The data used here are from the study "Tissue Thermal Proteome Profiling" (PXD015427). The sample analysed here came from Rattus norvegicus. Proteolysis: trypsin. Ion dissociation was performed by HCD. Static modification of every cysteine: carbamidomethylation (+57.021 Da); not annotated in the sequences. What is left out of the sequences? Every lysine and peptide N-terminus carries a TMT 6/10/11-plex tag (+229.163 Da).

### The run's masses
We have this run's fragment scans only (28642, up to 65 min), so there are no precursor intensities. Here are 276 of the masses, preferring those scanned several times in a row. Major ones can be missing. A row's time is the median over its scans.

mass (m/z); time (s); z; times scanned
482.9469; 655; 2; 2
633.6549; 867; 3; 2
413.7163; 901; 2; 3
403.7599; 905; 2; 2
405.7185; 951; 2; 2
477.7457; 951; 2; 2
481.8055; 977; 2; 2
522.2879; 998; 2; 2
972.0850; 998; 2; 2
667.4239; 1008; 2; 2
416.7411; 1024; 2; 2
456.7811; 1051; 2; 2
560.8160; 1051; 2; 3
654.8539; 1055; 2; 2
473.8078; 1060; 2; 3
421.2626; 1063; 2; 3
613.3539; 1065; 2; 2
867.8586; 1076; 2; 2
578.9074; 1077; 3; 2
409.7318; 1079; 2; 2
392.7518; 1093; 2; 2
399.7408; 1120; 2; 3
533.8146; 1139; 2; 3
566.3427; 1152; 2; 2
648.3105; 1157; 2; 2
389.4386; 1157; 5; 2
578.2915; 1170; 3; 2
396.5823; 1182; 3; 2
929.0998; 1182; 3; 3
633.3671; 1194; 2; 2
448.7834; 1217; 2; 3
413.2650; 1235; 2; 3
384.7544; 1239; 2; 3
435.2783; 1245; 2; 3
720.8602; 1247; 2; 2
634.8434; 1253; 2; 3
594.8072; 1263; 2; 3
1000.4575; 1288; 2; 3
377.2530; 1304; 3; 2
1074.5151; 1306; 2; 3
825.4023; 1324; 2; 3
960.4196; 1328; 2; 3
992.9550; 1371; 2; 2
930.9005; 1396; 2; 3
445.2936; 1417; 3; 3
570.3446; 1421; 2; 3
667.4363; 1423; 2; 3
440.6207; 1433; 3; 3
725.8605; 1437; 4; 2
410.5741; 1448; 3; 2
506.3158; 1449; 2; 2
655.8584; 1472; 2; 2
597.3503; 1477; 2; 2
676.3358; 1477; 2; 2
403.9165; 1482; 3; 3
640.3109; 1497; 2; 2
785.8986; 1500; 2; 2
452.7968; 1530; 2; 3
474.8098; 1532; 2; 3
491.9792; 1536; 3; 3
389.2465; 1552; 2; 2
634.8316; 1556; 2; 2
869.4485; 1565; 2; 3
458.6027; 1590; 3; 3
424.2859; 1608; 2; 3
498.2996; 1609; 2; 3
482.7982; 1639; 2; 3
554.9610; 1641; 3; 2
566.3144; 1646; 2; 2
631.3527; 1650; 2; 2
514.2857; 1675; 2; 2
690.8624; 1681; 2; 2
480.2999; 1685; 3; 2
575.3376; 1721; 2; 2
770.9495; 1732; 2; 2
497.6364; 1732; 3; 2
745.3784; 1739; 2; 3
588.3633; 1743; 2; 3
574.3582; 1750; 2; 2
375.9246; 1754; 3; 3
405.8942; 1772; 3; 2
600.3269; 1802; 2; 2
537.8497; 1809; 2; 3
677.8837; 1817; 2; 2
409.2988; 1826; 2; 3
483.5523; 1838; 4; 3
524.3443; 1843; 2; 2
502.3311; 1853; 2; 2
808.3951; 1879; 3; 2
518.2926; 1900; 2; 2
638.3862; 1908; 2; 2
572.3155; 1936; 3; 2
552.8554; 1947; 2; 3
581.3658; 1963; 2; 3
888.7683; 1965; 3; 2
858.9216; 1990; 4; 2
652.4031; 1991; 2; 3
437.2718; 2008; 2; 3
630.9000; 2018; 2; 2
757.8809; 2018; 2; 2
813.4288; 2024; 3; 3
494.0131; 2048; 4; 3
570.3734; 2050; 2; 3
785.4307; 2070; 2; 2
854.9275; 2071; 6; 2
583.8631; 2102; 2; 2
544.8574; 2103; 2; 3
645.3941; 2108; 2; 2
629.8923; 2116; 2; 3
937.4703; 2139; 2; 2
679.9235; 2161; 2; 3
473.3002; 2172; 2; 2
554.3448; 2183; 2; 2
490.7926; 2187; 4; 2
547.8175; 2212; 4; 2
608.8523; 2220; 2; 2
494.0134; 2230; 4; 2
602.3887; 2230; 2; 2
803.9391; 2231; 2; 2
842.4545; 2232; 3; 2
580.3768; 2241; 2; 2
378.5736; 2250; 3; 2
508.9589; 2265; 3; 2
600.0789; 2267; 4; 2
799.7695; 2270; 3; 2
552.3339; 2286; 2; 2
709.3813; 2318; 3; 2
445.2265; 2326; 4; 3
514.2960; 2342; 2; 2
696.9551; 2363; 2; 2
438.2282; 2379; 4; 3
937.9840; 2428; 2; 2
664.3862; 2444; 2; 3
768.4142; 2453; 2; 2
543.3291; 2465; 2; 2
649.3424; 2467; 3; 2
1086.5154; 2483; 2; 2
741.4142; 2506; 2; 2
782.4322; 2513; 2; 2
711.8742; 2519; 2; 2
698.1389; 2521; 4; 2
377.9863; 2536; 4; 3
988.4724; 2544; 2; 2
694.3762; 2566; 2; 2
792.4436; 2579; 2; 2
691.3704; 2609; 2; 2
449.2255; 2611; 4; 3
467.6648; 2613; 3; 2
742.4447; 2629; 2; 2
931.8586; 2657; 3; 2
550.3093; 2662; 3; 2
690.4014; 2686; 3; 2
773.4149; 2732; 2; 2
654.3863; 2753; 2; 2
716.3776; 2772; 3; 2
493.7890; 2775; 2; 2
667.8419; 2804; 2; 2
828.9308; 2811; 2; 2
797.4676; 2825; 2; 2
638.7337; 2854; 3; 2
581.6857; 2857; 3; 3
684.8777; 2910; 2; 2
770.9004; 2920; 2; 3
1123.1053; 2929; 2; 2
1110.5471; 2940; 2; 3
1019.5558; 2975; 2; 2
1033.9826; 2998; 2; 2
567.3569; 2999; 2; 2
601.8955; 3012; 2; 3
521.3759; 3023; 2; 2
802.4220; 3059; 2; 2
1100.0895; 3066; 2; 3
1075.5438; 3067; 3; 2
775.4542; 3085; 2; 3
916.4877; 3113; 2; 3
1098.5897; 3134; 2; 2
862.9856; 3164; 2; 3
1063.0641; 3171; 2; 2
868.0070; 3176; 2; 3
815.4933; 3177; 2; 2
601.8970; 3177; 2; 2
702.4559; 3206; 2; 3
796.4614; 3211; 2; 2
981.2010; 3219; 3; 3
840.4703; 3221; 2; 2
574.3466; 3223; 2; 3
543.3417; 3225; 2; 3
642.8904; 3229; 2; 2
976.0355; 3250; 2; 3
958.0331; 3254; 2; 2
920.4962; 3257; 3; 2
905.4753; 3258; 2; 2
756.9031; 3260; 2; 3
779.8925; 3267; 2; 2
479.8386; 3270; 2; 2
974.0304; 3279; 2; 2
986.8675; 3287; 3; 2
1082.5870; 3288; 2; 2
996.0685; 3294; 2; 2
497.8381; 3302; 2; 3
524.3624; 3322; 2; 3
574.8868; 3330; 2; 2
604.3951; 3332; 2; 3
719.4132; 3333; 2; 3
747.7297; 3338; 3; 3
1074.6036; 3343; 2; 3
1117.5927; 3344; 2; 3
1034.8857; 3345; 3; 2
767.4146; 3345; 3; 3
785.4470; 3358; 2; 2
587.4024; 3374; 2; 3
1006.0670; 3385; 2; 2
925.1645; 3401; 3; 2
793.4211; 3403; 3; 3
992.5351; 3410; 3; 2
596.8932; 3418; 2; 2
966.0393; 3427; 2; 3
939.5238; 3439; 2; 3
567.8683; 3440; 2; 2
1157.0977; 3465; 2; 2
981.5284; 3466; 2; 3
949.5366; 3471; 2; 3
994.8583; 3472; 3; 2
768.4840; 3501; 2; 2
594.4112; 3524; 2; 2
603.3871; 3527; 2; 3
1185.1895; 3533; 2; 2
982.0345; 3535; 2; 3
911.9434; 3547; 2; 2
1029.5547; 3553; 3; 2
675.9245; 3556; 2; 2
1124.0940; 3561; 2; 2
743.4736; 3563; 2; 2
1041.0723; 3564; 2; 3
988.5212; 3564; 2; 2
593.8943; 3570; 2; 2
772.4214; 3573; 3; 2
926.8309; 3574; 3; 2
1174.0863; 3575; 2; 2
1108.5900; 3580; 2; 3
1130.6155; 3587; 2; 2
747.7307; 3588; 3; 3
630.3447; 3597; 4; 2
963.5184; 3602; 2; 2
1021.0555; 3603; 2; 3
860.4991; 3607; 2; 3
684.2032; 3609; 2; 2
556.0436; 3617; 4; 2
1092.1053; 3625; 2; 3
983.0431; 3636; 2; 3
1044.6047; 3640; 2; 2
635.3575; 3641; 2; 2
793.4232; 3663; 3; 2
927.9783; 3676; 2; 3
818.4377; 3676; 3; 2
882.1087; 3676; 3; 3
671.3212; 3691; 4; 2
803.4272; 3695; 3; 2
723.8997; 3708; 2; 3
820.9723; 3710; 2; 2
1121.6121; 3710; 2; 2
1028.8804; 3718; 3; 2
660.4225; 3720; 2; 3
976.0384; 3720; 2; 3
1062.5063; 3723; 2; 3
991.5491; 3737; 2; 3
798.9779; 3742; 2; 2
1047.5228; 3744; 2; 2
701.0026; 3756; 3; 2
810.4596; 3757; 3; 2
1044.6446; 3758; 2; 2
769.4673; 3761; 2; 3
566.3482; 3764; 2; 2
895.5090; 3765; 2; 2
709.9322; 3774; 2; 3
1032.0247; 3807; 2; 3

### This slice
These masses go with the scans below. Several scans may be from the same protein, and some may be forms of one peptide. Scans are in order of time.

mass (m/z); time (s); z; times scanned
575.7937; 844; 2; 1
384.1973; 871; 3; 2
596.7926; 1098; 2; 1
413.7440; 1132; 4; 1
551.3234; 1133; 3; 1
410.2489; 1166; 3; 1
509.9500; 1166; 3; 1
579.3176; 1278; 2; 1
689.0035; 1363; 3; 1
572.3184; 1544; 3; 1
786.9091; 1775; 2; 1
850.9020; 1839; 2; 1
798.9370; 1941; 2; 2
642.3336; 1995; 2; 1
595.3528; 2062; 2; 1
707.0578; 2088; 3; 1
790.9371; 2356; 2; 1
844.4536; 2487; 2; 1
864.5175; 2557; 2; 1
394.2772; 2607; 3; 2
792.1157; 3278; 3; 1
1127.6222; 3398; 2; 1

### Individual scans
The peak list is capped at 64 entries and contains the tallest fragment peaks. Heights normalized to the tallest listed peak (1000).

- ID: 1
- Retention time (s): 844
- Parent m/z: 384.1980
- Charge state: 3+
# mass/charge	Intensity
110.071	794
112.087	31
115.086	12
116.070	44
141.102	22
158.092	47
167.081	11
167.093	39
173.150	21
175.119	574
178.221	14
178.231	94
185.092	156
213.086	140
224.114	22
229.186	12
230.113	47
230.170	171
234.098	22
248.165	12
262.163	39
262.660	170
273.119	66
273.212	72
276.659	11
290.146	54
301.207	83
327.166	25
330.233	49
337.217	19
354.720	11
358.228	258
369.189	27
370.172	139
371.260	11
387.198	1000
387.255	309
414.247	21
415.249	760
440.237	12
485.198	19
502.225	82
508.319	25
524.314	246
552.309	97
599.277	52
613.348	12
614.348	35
Best hit: AGGHPDPDR
Posterior probability: 0.99
Protein: Tubulin-specific chaperone E (Tbce, Q5FVQ9)
Peak labels: imm. H = 110.071 | imm. R-NH3 = 112.087 | y1-NH3+ = 158.092 | y1+ = 175.119 | int(PD-CO) = 185.092 | int(PD) = 213.086 | tag ion = 230.170 | y2-NH3+ = 273.119 | a1+ = 273.212 | b4++ = 276.659 | y2+ = 290.146 | b1+ = 301.207 | a2+ = 330.233 | b2+ = 358.228 | y3-H2O+ = 369.189 | y3-NH3+ = 370.172 | y3+ = 387.198 | a3+ = 387.255 | b3+ = 415.249 | y4-NH3+ = 485.198 | y4+ = 502.225 | a4+ = 524.314 | b4+ = 552.309 | y5+ = 599.277

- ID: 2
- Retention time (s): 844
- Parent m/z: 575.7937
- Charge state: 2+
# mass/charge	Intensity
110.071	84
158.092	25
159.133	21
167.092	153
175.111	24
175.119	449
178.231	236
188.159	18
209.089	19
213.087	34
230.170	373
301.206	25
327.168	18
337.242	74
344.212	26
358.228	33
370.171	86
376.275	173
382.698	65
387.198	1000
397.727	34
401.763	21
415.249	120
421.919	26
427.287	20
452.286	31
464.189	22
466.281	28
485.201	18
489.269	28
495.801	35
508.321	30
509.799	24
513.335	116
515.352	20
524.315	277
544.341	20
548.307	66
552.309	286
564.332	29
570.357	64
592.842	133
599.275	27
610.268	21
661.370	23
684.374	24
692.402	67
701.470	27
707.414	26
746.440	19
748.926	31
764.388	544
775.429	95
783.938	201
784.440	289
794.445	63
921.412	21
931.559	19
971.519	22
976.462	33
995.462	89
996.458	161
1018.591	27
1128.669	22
The same neutral mass as scan 1, in a different charge state and at about the same time. The peaks in common include scan 1's b1+, b2+, b3+, b4+, y1+, y3+ and y5+.
Best hit: AGGHPDPDR
Posterior probability: 0.95
Protein: Tubulin-specific chaperone E (Tbce, Q5FVQ9)
Peak labels: imm. H = 110.071 | y1-NH3+ = 158.092 | y1+ = 175.119 | int(PD) = 213.087 | tag ion = 230.170 | b1+ = 301.206 | b2+ = 358.228 | y3-NH3+ = 370.171 | b6++ = 382.698 | y3+ = 387.198 | b3+ = 415.249 | y4-NH3+ = 485.201 | a4+ = 524.315 | b4+ = 552.309 | y5+ = 599.275 | b6+ = 764.388 | b8+ = 976.462

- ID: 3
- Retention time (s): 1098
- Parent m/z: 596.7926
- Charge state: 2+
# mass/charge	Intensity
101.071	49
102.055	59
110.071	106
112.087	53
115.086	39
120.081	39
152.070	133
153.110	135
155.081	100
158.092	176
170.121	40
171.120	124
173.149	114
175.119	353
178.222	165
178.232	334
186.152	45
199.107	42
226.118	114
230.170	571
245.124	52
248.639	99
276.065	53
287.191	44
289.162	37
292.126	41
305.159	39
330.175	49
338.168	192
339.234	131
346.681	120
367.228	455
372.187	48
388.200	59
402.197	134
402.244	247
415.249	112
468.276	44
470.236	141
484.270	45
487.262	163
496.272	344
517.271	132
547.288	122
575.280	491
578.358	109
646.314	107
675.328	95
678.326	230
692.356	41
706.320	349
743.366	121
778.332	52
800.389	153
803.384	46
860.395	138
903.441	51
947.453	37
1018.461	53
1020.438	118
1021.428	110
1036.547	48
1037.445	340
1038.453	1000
Best hit: GQCMPGASR
Posterior probability: 0.99
Protein: A kinase (PRKA) anchor protein 8-like (Akap8l, A0A9K3Y6N0)
Peak labels: imm. Q = 101.071 | imm. R-NH3 = 112.087 | y1-NH3+ = 158.092 | y1+ = 175.119 | int(PGA) = 226.118 | tag ion = 230.170 | y2-NH3+ = 245.124 | b1+ = 287.191 | b2+ = 415.249 | y5-NH3+ = 470.236 | y5+ = 487.262 | a3+ = 547.288 | b3+ = 575.280 | a4+ = 678.326 | b4+ = 706.320 | y7+ = 778.332 | b6+ = 860.395 | b8+ = 1018.461

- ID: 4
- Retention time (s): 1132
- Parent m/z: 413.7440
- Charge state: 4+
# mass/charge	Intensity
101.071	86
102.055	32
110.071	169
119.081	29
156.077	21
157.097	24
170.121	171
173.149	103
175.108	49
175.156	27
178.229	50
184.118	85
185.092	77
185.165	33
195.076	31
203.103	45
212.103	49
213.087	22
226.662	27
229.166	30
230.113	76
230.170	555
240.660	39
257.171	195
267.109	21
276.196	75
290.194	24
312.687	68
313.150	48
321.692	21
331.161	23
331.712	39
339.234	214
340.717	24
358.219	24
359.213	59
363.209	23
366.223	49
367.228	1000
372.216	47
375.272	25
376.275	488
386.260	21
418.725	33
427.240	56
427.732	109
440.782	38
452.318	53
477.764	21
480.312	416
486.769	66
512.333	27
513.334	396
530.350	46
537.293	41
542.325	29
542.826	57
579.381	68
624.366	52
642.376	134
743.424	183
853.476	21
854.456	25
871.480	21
Best hit: HLVTTQTEHK
Posterior probability: 0.99
Protein: Cysteine desulfurase (Nfs1, Q99P39)
Peak labels: imm. Q = 101.071 | imm. E = 102.055 | imm. H = 110.071 | int(TT-CO) = 175.108 | b1++ = 184.118 | int(TT-H2O) = 185.092 | int(TT) = 203.103 | int(TQ-H2O) = 212.103 | int(TQ) = 230.113 | tag ion = 230.170 | b2++ = 240.660 | y2++ = 257.171 | int(EH) = 267.109 | b3++ = 290.194 | y3-H2O++ = 312.687 | int(TTQ-H2O) = 313.150 | y3++ = 321.692 | int(TTQ) = 331.161 | b4-H2O++ = 331.712 | a1+ = 339.234 | b4++ = 340.717 | y4-H2O++ = 363.209 | b1+ = 367.228 | y4++ = 372.216 | y1+ = 376.275 | y5-H2O++ = 427.240 | y5-NH3++ = 427.732 | a2+ = 452.318 | y6-H2O++ = 477.764 | b2+ = 480.312 | y6++ = 486.769 | y2+ = 513.334 | y7++ = 537.293 | b3+ = 579.381 | y3-H2O+ = 624.366 | y3+ = 642.376 | y4+ = 743.424 | y5-H2O+ = 853.476 | y5-NH3+ = 854.456 | y5+ = 871.480

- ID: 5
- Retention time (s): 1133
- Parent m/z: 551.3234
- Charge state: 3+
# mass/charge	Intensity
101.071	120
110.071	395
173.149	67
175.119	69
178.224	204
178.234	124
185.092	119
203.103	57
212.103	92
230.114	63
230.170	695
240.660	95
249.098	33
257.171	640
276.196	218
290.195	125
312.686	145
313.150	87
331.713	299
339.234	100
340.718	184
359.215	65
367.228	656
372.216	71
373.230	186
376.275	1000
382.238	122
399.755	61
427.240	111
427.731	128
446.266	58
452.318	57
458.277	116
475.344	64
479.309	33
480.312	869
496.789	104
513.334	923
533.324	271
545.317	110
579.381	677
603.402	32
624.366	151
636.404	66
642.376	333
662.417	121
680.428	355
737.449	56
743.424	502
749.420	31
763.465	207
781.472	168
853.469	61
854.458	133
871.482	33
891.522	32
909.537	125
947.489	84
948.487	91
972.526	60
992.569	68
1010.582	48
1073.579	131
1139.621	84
Same neutral mass as scan 4, at another charge and at about the same time. The peaks in common include that scan's b4++, y1+, y2+, y2++, y3+, y4+, y4++ and y5+.
Best hit: HLVTTQTEHK
Posterior probability: 0.99
Protein: Cysteine desulfurase (Nfs1, Q99P39)
Peak labels: imm. Q = 101.071 | imm. H = 110.071 | int(TT-H2O) = 185.092 | int(TT) = 203.103 | int(TQ-H2O) = 212.103 | int(TQ) = 230.114 | tag ion = 230.170 | b2++ = 240.660 | y2++ = 257.171 | b3++ = 290.195 | y3-H2O++ = 312.686 | b4-H2O++ = 331.713 | a1+ = 339.234 | b4++ = 340.718 | b1+ = 367.228 | y4++ = 372.216 | y1+ = 376.275 | b5-H2O++ = 382.238 | y5-H2O++ = 427.240 | y5-NH3++ = 427.731 | b6-H2O++ = 446.266 | a2+ = 452.318 | b2+ = 480.312 | b7-H2O++ = 496.789 | y2+ = 513.334 | p-H2O+++ = 545.317 | b3+ = 579.381 | y3-H2O+ = 624.366 | y3+ = 642.376 | b4-H2O+ = 662.417 | b4+ = 680.428 | y4+ = 743.424 | b5-H2O+ = 763.465 | b5+ = 781.472 | y5-H2O+ = 853.469 | y5-NH3+ = 854.458 | y5+ = 871.482 | b6-H2O+ = 891.522 | b6+ = 909.537 | y6+ = 972.526 | b7-H2O+ = 992.569 | b7+ = 1010.582 | y7+ = 1073.579 | b8+ = 1139.621

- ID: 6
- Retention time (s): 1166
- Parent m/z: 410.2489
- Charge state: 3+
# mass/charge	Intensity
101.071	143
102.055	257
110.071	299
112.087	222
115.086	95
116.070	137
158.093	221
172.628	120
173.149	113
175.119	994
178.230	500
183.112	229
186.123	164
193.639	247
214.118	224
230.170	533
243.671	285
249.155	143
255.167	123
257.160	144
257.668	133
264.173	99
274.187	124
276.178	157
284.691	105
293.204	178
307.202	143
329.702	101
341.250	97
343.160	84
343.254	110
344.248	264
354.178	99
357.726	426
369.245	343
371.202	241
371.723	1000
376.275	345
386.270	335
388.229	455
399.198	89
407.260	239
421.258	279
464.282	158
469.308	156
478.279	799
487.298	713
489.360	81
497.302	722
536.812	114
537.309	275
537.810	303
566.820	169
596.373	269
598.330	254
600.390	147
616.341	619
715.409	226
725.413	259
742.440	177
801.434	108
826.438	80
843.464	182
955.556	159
Best hit: RQVEVNVR
Posterior probability: 0.99
Protein: Hepatocyte growth factor-regulated tyrosine kinase substrate (Hgs, Q9JJ50)
Peak labels: imm. Q = 101.071 | imm. E = 102.055 | imm. R-NH3 = 112.087 | y1-NH3+ = 158.093 | y1+ = 175.119 | int(VN-CO) = 186.123 | b1++ = 193.639 | int(VN) = 214.118 | tag ion = 230.170 | b2-NH3++ = 249.155 | y2-NH3+ = 257.160 | b2++ = 257.668 | y2+ = 274.187 | b3++ = 307.202 | int(EVN) = 343.160 | y3-NH3+ = 371.202 | b4++ = 371.723 | b1+ = 386.270 | y3+ = 388.229 | b5++ = 421.258 | b6++ = 478.279 | y4+ = 487.298 | b2-NH3+ = 497.302 | b3-NH3+ = 596.373 | y5-H2O+ = 598.330 | y5+ = 616.341 | y6+ = 715.409 | b4-NH3+ = 725.413 | b4+ = 742.440 | y7-NH3+ = 826.438 | y7+ = 843.464 | b6+ = 955.556

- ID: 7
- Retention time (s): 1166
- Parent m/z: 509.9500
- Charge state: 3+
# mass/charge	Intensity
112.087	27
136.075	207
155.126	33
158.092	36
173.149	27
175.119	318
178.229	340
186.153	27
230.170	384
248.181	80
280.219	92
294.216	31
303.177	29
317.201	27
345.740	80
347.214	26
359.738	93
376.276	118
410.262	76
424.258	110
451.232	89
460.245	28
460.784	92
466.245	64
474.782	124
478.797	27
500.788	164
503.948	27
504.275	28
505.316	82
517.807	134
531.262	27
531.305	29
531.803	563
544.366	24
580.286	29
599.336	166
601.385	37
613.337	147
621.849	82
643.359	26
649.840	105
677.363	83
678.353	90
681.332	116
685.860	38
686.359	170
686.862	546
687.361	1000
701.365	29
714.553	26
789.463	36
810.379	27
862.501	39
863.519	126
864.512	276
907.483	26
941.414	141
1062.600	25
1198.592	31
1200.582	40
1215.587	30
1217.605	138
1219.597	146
Best hit: KMETNYQR
Posterior probability: 0.99
Protein: Elongator complex protein 1 (Elp1, Q8VHU4)
Peak labels: imm. R-NH3 = 112.087 | imm. Y = 136.075 | y1-NH3+ = 158.092 | y1+ = 175.119 | tag ion = 230.170 | b1++ = 294.216 | y2+ = 303.177 | b2++ = 359.738 | b3++ = 424.258 | y3+ = 466.245 | b4++ = 474.782 | p-H2O+++ = 503.948 | p-NH3+++ = 504.275 | b5++ = 531.803 | y4+ = 580.286 | b6++ = 613.337 | b7++ = 677.363 | y5+ = 681.332 | y6+ = 810.379 | y7+ = 941.414 | b5+ = 1062.600

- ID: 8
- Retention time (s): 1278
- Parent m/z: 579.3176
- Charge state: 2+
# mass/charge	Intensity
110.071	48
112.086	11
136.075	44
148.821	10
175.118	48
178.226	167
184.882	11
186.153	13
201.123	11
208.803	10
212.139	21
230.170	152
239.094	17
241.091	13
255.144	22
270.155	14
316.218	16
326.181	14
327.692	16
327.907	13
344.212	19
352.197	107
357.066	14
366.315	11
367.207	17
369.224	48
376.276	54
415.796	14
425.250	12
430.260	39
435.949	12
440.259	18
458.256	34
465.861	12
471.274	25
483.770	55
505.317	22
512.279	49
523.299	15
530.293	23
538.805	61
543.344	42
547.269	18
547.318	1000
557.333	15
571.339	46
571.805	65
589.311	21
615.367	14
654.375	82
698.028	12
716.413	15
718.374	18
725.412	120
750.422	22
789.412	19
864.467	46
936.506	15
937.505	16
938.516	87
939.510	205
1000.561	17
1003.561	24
Best hit: NNLM(+15.99)APPR
Posterior probability: 0.90
Protein: MYG1 exonuclease (Myg1, Q641W2)
Peak labels: imm. R-NH3 = 112.086 | y1+ = 175.118 | tag ion = 230.170 | y2-NH3+ = 255.144 | a1+ = 316.218 | b1+ = 344.212 | y3-NH3+ = 352.197 | y3+ = 369.224 | a2+ = 430.260 | y4+ = 440.259 | b2+ = 458.256 | y5-CH4SO+ = 523.299 | a3+ = 543.344 | p-CH4SO++ = 547.318 | b3+ = 571.339 | b4-CH4SO+ = 654.375 | b4+ = 718.374 | b5-CH4SO+ = 725.412 | y7-CH4SO+ = 750.422 | b5+ = 789.412

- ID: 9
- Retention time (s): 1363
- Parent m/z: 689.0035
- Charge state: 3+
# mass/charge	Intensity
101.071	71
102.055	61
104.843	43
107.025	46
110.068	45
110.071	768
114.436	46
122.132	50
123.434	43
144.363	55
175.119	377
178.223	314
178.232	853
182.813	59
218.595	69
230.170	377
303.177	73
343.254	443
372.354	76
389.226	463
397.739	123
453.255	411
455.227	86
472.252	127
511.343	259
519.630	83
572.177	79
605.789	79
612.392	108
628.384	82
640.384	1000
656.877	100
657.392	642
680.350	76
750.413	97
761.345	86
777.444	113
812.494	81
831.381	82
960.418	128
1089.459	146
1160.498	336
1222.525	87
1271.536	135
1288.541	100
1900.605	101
Best hit: LPAEHQAEEACQPAER
Posterior probability: 0.99
Protein: Lipopolysaccharide-responsive and beige-like anchor protein (Lrba, A0A0G2JYR4)
Peak labels: imm. Q = 101.071 | imm. E = 102.055 | imm. H = 110.071 | y1+ = 175.119 | tag ion = 230.170 | b1+ = 343.254 | b5++ = 389.226 | b6++ = 453.255 | y4-NH3+ = 455.227 | y4+ = 472.252 | b3+ = 511.343 | a4+ = 612.392 | b4+ = 640.384 | b5+ = 777.444 | y7+ = 831.381 | y8+ = 960.418 | y9+ = 1089.459 | y10+ = 1160.498 | y11-NH3+ = 1271.536

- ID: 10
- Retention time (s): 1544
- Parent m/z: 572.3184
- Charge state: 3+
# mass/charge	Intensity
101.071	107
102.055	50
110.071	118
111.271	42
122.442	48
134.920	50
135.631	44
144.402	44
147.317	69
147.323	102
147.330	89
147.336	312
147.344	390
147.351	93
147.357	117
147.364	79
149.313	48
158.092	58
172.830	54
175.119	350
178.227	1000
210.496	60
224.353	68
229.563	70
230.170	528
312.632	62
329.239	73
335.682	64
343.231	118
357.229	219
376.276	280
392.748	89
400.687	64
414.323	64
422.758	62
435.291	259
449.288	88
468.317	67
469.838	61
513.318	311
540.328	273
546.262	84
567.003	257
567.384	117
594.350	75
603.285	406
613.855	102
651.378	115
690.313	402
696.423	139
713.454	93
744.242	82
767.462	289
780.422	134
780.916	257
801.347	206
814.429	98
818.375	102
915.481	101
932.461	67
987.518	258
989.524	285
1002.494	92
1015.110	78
Best hit: VRVEALQSGGGQER
Posterior probability: 0.99
Protein: Cysteine desulfurase (Nfs1, Q99P39)
Peak labels: imm. Q = 101.071 | imm. E = 102.055 | y1-NH3+ = 158.092 | y1+ = 175.119 | tag ion = 230.170 | b1+ = 329.239 | b4++ = 357.229 | b5++ = 392.748 | y8-H2O++ = 400.687 | b6++ = 449.288 | b2-NH3+ = 468.317 | b7++ = 513.318 | y5+ = 546.262 | b3-NH3+ = 567.384 | y6+ = 603.285 | b10++ = 613.855 | y7+ = 690.313 | b4-NH3+ = 696.423 | b4+ = 713.454 | b5-NH3+ = 767.462 | y8-NH3+ = 801.347 | y8+ = 818.375 | y10+ = 1002.494

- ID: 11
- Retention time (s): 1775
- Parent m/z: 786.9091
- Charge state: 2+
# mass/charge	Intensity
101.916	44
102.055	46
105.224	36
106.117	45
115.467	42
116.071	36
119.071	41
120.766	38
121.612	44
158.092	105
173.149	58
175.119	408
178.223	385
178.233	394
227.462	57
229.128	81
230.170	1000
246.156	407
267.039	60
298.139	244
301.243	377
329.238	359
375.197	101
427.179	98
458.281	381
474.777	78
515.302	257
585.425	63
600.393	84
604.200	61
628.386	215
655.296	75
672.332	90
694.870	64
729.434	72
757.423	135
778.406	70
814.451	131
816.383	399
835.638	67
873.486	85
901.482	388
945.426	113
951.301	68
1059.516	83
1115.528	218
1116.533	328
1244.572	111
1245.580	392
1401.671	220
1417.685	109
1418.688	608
Best hit: VEGIEGSPAEEAR
Posterior probability: 0.99
Protein: Lipopolysaccharide-responsive and beige-like anchor protein (Lrba, A0A0G2JYR4)
Peak labels: imm. E = 102.055 | y1-NH3+ = 158.092 | y1+ = 175.119 | y2-NH3+ = 229.128 | tag ion = 230.170 | y2+ = 246.156 | int(PAE) = 298.139 | a1+ = 301.243 | b1+ = 329.238 | y3+ = 375.197 | int(PAEE) = 427.179 | b2+ = 458.281 | b3+ = 515.302 | a4+ = 600.393 | b4+ = 628.386 | y6+ = 672.332 | a5+ = 729.434 | b5+ = 757.423 | b6+ = 814.451 | y8+ = 816.383 | a7+ = 873.486 | b7+ = 901.482 | y9+ = 945.426 | y11+ = 1115.528 | y12+ = 1244.572

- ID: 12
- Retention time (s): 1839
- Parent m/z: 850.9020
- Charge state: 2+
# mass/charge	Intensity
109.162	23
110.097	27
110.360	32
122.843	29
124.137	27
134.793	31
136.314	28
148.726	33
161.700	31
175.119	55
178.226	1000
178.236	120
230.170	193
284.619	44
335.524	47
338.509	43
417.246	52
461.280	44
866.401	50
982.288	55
Best hit: no confident match

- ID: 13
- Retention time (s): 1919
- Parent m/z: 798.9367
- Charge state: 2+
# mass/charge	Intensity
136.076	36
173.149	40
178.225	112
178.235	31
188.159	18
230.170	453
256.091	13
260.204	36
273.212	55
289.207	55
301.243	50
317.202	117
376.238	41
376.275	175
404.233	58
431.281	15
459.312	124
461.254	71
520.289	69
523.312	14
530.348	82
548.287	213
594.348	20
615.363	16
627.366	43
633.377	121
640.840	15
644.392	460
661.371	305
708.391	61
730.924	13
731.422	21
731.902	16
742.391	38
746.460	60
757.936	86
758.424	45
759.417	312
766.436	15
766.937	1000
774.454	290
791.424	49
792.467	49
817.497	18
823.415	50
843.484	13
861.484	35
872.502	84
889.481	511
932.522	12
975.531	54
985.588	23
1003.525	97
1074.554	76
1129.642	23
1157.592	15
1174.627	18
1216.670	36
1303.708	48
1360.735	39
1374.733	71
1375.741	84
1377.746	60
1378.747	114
Best hit: SSGSLLN(+0.98)NAM(+15.99)K
Posterior probability: 0.99
Protein: Alpha-1-inhibitor 3 (A1i3, P14046) (or a close relative)
Peak labels: tag ion = 230.170 | a1+ = 289.207 | b1+ = 317.202 | a2+ = 376.238 | y1+ = 376.275 | b2+ = 404.233 | y2-CH4SO+ = 459.312 | b3+ = 461.254 | a4+ = 520.289 | y2+ = 523.312 | y3-CH4SO+ = 530.348 | b4+ = 548.287 | y3+ = 594.348 | a5+ = 633.377 | y10++ = 640.840 | y4-CH4SO+ = 644.392 | b5+ = 661.371 | y4+ = 708.391 | a6+ = 746.460 | y5-CH4SO+ = 759.417 | p-CH4SO++ = 766.937 | b6+ = 774.454 | y5+ = 823.415 | a7+ = 861.484 | y6-CH4SO+ = 872.502 | b7+ = 889.481 | a8+ = 975.531 | y7-CH4SO+ = 985.588 | b8+ = 1003.525 | b9+ = 1074.554 | y9-CH4SO+ = 1129.642 | b10-CH4SO+ = 1157.592 | y10-CH4SO+ = 1216.670

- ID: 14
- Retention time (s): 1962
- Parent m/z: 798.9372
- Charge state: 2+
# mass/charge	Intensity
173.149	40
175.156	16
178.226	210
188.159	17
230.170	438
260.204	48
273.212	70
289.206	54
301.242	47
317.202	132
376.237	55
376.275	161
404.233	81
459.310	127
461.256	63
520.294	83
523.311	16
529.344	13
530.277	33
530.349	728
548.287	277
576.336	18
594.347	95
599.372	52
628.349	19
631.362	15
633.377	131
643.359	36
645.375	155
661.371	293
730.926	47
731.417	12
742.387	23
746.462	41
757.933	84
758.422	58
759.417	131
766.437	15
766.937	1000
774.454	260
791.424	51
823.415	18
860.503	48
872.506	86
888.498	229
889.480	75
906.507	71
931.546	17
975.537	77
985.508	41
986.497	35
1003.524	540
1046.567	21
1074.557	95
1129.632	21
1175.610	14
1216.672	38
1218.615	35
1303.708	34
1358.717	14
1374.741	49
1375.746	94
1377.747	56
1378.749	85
The same precursor as scan 13. A modification may sit on another residue here, which would move the fragments between the two sites. Recurring here: scan 13's b5+, b6+, b8+, b9+, y1+, y2+, y3+ and y5+.
Best hit: SSGSLLNN(+0.98)AM(+15.99)K
Posterior probability: 0.98
Protein: Alpha-1-inhibitor 3 (A1i3, P14046) (or a close relative)
Peak labels: tag ion = 230.170 | a1+ = 289.206 | b1+ = 317.202 | a2+ = 376.237 | y1+ = 376.275 | b2+ = 404.233 | y2-CH4SO+ = 459.310 | b3+ = 461.256 | a4+ = 520.294 | y2+ = 523.311 | b4-H2O+ = 530.277 | y3-CH4SO+ = 530.349 | b4+ = 548.287 | y3-H2O+ = 576.336 | y3+ = 594.347 | a5+ = 633.377 | b5-H2O+ = 643.359 | y4-CH4SO+ = 645.375 | b5+ = 661.371 | a6+ = 746.462 | y5-CH4SO+ = 759.417 | p-CH4SO++ = 766.937 | b6+ = 774.454 | y5+ = 823.415 | a7+ = 860.503 | y6-CH4SO+ = 872.506 | b7+ = 888.498 | b8-H2O+ = 985.508 | b8-NH3+ = 986.497 | b8+ = 1003.524 | a9+ = 1046.567 | b9+ = 1074.557 | y9-CH4SO+ = 1129.632 | y10-CH4SO+ = 1216.672

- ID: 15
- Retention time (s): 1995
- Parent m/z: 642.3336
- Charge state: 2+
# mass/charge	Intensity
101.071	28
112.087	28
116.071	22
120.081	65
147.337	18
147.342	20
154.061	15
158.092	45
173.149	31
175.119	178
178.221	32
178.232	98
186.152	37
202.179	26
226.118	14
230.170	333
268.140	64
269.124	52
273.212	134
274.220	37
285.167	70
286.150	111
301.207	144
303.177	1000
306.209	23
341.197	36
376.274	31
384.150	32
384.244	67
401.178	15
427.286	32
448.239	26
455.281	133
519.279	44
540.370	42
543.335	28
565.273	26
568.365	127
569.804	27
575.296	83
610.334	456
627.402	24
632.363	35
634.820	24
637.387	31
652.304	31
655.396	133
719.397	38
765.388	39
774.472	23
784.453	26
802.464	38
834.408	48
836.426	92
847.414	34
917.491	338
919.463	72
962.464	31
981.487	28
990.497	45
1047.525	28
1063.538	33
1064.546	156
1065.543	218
Best hit: AM(+15.99)ALSFDQR
Posterior probability: 0.99
Protein: Lipopolysaccharide-responsive and beige-like anchor protein (Lrba, A0A0G2JYR4)
Peak labels: imm. Q = 101.071 | imm. R-NH3 = 112.087 | imm. F = 120.081 | y1-NH3+ = 158.092 | y1+ = 175.119 | tag ion = 230.170 | a1+ = 273.212 | y2-H2O+ = 285.167 | y2-NH3+ = 286.150 | b1+ = 301.207 | y2+ = 303.177 | b2-CH4SO+ = 384.244 | y3-NH3+ = 401.178 | b2+ = 448.239 | b3-CH4SO+ = 455.281 | b3+ = 519.279 | y4+ = 565.273 | b4-CH4SO+ = 568.365 | p-CH4SO++ = 610.334 | b4+ = 632.363 | y5+ = 652.304 | b5-CH4SO+ = 655.396 | b5+ = 719.397 | y6+ = 765.388 | b6-CH4SO+ = 802.464 | y7+ = 836.426 | b7-CH4SO+ = 917.491 | y8-CH4SO+ = 919.463 | b7+ = 981.487

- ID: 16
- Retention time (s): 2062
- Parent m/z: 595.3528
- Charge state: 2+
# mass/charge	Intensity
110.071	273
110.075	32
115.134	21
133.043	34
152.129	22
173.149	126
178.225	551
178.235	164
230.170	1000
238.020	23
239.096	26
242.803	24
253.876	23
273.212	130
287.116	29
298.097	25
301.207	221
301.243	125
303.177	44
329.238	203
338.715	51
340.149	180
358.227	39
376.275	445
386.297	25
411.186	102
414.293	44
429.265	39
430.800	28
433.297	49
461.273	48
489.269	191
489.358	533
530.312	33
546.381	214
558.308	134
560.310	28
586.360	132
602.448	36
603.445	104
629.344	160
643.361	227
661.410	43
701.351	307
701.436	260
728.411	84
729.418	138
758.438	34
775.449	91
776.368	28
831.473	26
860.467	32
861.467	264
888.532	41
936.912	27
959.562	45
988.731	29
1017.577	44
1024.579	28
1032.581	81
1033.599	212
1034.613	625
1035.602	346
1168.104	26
Best hit: unassigned

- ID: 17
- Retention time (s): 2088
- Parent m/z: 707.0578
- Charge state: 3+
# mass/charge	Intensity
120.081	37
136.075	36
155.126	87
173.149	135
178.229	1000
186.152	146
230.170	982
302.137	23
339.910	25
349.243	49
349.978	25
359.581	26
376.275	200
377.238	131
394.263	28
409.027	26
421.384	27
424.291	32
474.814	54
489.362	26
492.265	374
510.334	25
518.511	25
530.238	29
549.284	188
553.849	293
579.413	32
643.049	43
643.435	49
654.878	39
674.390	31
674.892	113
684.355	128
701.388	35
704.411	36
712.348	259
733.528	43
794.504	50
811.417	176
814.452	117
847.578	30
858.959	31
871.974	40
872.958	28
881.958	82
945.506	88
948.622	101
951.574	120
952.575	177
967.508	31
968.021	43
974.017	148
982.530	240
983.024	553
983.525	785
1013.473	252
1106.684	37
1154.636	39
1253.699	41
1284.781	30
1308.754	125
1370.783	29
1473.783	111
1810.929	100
Best hit: FDGYVSDSATNKK
Posterior probability: 0.99
Protein: Long-chain fatty acid transport protein 1 (Slc27a1, P97849)
Peak labels: imm. F = 120.081 | imm. Y = 136.075 | tag ion = 230.170 | a1+ = 349.243 | y1+ = 376.275 | b1+ = 377.238 | y3++ = 424.291 | y4++ = 474.814 | b2+ = 492.265 | y5++ = 510.334 | b3+ = 549.284 | y6++ = 553.849 | y8++ = 654.878 | a4+ = 684.355 | p-NH3+++ = 701.388 | y9++ = 704.411 | b4+ = 712.348 | y2+ = 733.528 | b5+ = 811.417 | y11++ = 814.452 | y3+ = 847.578 | y12++ = 871.974 | y4+ = 948.622 | b7+ = 1013.473 | y6+ = 1106.684 | y8+ = 1308.754

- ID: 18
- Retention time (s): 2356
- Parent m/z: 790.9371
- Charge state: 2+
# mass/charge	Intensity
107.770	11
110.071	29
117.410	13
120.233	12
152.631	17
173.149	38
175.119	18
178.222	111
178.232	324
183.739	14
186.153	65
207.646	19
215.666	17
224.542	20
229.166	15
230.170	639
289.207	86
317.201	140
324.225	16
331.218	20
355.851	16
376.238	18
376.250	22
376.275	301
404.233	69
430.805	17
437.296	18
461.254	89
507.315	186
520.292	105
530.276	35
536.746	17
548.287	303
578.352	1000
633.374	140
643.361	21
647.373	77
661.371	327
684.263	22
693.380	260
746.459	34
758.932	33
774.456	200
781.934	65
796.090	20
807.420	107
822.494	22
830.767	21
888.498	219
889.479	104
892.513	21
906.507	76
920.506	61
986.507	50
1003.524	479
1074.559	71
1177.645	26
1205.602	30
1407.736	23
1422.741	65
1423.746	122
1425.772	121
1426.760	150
Compared with scan 13, this peptide measures about 16.00 Da lighter. Shared peaks include scan 13's b2+, b3+, b4+, b5+, b6+, b8+, b9+ and y1+. Moved by the same mass: that scan's y2+ to 507.315, y3+ to 578.352, y5+ to 807.420.
Best hit: SSGSLLNN(+0.98)AMK
Posterior probability: 0.99
Protein: Alpha-1-inhibitor 3 (A1i3, P14046) (or a close relative)
Peak labels: tag ion = 230.170 | a1+ = 289.207 | b1+ = 317.201 | a2+ = 376.238 | y1+ = 376.275 | b2+ = 404.233 | b3+ = 461.254 | y2+ = 507.315 | a4+ = 520.292 | b4-H2O+ = 530.276 | b4+ = 548.287 | y3+ = 578.352 | a5+ = 633.374 | b5-H2O+ = 643.361 | b5+ = 661.371 | y4+ = 693.380 | a6+ = 746.459 | b6+ = 774.456 | p-H2O++ = 781.934 | y5+ = 807.420 | b7+ = 888.498 | y6+ = 920.506 | b8-NH3+ = 986.507 | b8+ = 1003.524 | b9+ = 1074.559 | y9+ = 1177.645 | b10+ = 1205.602

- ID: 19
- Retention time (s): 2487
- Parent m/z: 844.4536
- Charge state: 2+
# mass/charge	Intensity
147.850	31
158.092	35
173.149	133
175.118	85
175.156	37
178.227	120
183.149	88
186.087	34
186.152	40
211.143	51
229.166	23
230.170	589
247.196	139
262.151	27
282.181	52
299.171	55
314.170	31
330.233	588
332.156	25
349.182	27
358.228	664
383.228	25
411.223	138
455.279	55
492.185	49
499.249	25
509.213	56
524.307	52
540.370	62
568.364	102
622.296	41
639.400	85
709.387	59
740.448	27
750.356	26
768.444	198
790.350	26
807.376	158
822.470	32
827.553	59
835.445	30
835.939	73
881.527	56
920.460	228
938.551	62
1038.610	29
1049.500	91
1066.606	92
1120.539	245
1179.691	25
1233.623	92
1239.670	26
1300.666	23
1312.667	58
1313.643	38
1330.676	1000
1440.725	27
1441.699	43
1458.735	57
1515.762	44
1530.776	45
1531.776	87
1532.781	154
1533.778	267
Best hit: QPIAEIGQICSSR
Posterior probability: 0.99
Protein: Cysteine desulfurase (Nfs1, Q99P39)
Peak labels: y1-NH3+ = 158.092 | y1+ = 175.118 | int(PI-CO) = 183.149 | int(GQ) = 186.087 | int(PI) = 211.143 | tag ion = 230.170 | y2+ = 262.151 | int(PIA) = 282.181 | int(IGQ) = 299.171 | int(IAE) = 314.170 | a1+ = 330.233 | y3-NH3+ = 332.156 | y3+ = 349.182 | b1+ = 358.228 | int(PIAE) = 411.223 | b2+ = 455.279 | y4-NH3+ = 492.185 | y4+ = 509.213 | int(PIAEI) = 524.307 | a3+ = 540.370 | b3+ = 568.364 | y5+ = 622.296 | b4+ = 639.400 | a5+ = 740.448 | y6+ = 750.356 | b5+ = 768.444 | y7-NH3+ = 790.350 | y7+ = 807.376 | p-H2O++ = 835.445 | p-NH3++ = 835.939 | b6+ = 881.527 | y8+ = 920.460 | b7+ = 938.551 | a8+ = 1038.610 | y9+ = 1049.500 | b8+ = 1066.606 | y10+ = 1120.539 | b9+ = 1179.691 | y11+ = 1233.623 | y12-H2O+ = 1312.667 | y12-NH3+ = 1313.643 | y12+ = 1330.676

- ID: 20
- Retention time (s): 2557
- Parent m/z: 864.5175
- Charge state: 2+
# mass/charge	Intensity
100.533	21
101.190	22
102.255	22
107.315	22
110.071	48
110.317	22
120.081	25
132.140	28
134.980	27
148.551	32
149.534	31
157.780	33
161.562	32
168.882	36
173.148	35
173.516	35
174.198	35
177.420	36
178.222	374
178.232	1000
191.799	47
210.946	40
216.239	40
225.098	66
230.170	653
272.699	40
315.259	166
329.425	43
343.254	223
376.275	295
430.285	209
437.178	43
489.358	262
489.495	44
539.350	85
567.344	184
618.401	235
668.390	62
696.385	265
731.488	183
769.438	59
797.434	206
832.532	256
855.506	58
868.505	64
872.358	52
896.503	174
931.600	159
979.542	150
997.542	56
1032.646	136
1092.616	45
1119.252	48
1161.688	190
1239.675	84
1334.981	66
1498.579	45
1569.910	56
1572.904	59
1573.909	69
Best hit: LSHETVTIELK
Posterior probability: 0.99
Protein: Small nuclear ribonucleoprotein Sm D1 (Snrpd1, A6KNE7)
Peak labels: imm. H = 110.071 | int(SH) = 225.098 | tag ion = 230.170 | a1+ = 315.259 | b1+ = 343.254 | y1+ = 376.275 | b2+ = 430.285 | y2+ = 489.358 | a3+ = 539.350 | b3+ = 567.344 | y3+ = 618.401 | a4+ = 668.390 | b4+ = 696.385 | y4+ = 731.488 | a5+ = 769.438 | b5+ = 797.434 | y5+ = 832.532 | p-H2O++ = 855.506 | a6+ = 868.505 | b6+ = 896.503 | y6+ = 931.600 | b7-H2O+ = 979.542 | b7+ = 997.542 | y7+ = 1032.646 | b8-H2O+ = 1092.616 | y8+ = 1161.688 | b9+ = 1239.675

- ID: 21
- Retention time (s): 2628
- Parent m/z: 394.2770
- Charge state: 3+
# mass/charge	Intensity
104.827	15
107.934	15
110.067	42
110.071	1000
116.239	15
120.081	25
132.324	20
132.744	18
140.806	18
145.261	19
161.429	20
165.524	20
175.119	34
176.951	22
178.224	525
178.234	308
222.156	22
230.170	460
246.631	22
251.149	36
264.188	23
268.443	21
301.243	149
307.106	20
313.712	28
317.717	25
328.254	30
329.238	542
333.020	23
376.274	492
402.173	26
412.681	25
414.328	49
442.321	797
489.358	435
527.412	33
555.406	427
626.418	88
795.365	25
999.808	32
Best hit: none found

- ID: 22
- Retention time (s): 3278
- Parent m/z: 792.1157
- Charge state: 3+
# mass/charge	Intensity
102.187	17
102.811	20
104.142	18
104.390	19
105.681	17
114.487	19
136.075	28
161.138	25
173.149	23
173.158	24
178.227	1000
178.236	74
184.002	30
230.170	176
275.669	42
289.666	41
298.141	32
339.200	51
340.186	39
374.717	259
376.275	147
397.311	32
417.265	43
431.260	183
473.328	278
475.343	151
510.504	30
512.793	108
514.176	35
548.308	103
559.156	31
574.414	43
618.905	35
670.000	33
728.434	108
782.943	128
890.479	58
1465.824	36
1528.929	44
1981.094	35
Best hit: NPHVALYALEVM(+15.99)ESVVK isolated at M+1
Posterior probability: 0.99
Protein: Hepatocyte growth factor-regulated tyrosine kinase substrate (Hgs, Q9JJ50)
Peak labels: imm. Y = 136.075 | tag ion = 230.170 | b3++ = 289.666 | b4++ = 339.200 | b5++ = 374.717 | y1+ = 376.275 | b6++ = 431.260 | y2+ = 475.343 | b7++ = 512.793 | b8++ = 548.308 | y3+ = 574.414

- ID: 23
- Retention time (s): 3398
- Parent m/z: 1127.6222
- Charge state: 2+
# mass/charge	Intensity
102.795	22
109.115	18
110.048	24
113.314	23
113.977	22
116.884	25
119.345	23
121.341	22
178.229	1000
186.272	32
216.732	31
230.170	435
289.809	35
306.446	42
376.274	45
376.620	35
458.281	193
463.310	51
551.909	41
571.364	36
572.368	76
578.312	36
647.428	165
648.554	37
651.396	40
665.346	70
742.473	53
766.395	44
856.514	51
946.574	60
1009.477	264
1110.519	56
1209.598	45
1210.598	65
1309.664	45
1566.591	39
Best hit: GGFSSTQDTVVALDALSK
Posterior probability: 0.99
Protein: Alpha-1-inhibitor 3 (A1i3, P14046) (or a close relative)
Peak labels: tag ion = 230.170 | y1+ = 376.274 | y2+ = 463.310 | b4+ = 578.312 | y4+ = 647.428 | b5+ = 665.346 | b6+ = 766.395 | y7+ = 946.574 | b8+ = 1009.477 | b9+ = 1110.519 | b10+ = 1209.598 | b10+ isotope = 1210.598

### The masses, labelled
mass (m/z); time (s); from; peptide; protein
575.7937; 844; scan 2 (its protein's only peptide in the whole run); AGGHPDPDR; Tbce (rests on one peptide)
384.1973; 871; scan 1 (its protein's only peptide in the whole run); AGGHPDPDR; Tbce (rests on one peptide)
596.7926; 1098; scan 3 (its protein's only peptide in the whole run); GQCMPGASR; Akap8l (rests on one peptide)
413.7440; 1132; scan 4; HLVTTQTEHK; Nfs1
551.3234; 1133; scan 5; HLVTTQTEHK; Nfs1
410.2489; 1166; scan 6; RQVEVNVR; Hgs
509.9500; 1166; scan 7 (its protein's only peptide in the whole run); KMETNYQR; Elp1 (rests on one peptide)
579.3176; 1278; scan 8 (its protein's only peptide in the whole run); NNLM(+15.99)APPR; Myg1 (rests on one peptide)
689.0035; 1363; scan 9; LPAEHQAEEACQPAER; Lrba
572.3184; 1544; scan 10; VRVEALQSGGGQER; Nfs1
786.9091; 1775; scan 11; VEGIEGSPAEEAR; Lrba
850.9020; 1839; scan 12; unknown; -
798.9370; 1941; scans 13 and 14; SSGSLLN(+0.98)NAM(+15.99)K; A1i3 (or a close relative)
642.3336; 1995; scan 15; AM(+15.99)ALSFDQR; Lrba
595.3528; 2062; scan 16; unknown; -
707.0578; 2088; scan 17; FDGYVSDSATNKK; Slc27a1
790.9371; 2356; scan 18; SSGSLLNN(+0.98)AMK; A1i3 (or a close relative)
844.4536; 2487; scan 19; QPIAEIGQICSSR; Nfs1
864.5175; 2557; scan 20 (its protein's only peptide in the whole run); LSHETVTIELK; Snrpd1 (rests on one peptide)
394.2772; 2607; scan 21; unknown; -
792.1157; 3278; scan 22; NPHVALYALEVM(+15.99)ESVVK isolated at M+1; Hgs
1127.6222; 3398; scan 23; GGFSSTQDTVVALDALSK; A1i3 (or a close relative)

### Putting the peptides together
- Scans 4, 5, 10 and 19: 3 peptides of Cysteine desulfurase (Nfs1, Q99P39). These scans cover residues 142-151, 207-219 and 270-283 of its 451 residues.
- Scans 6 and 22: 2 peptides of Hepatocyte growth factor-regulated tyrosine kinase substrate (Hgs, Q9JJ50). These scans cover residues 57-73 and 98-105 of its 776 residues.
- Scans 9, 11 and 15: 3 peptides of Lipopolysaccharide-responsive and beige-like anchor protein (Lrba, A0A0G2JYR4). These scans cover residues 1112-1124, 1136-1151 and 2846-2854 of its 2883 residues.
- Scans 13, 14, 18 and 23: 2 peptides of Alpha-1-inhibitor 3 (A1i3, P14046). These scans cover residues 1085-1095 and 1249-1266 of its 1477 residues. Each could also come from a close relative.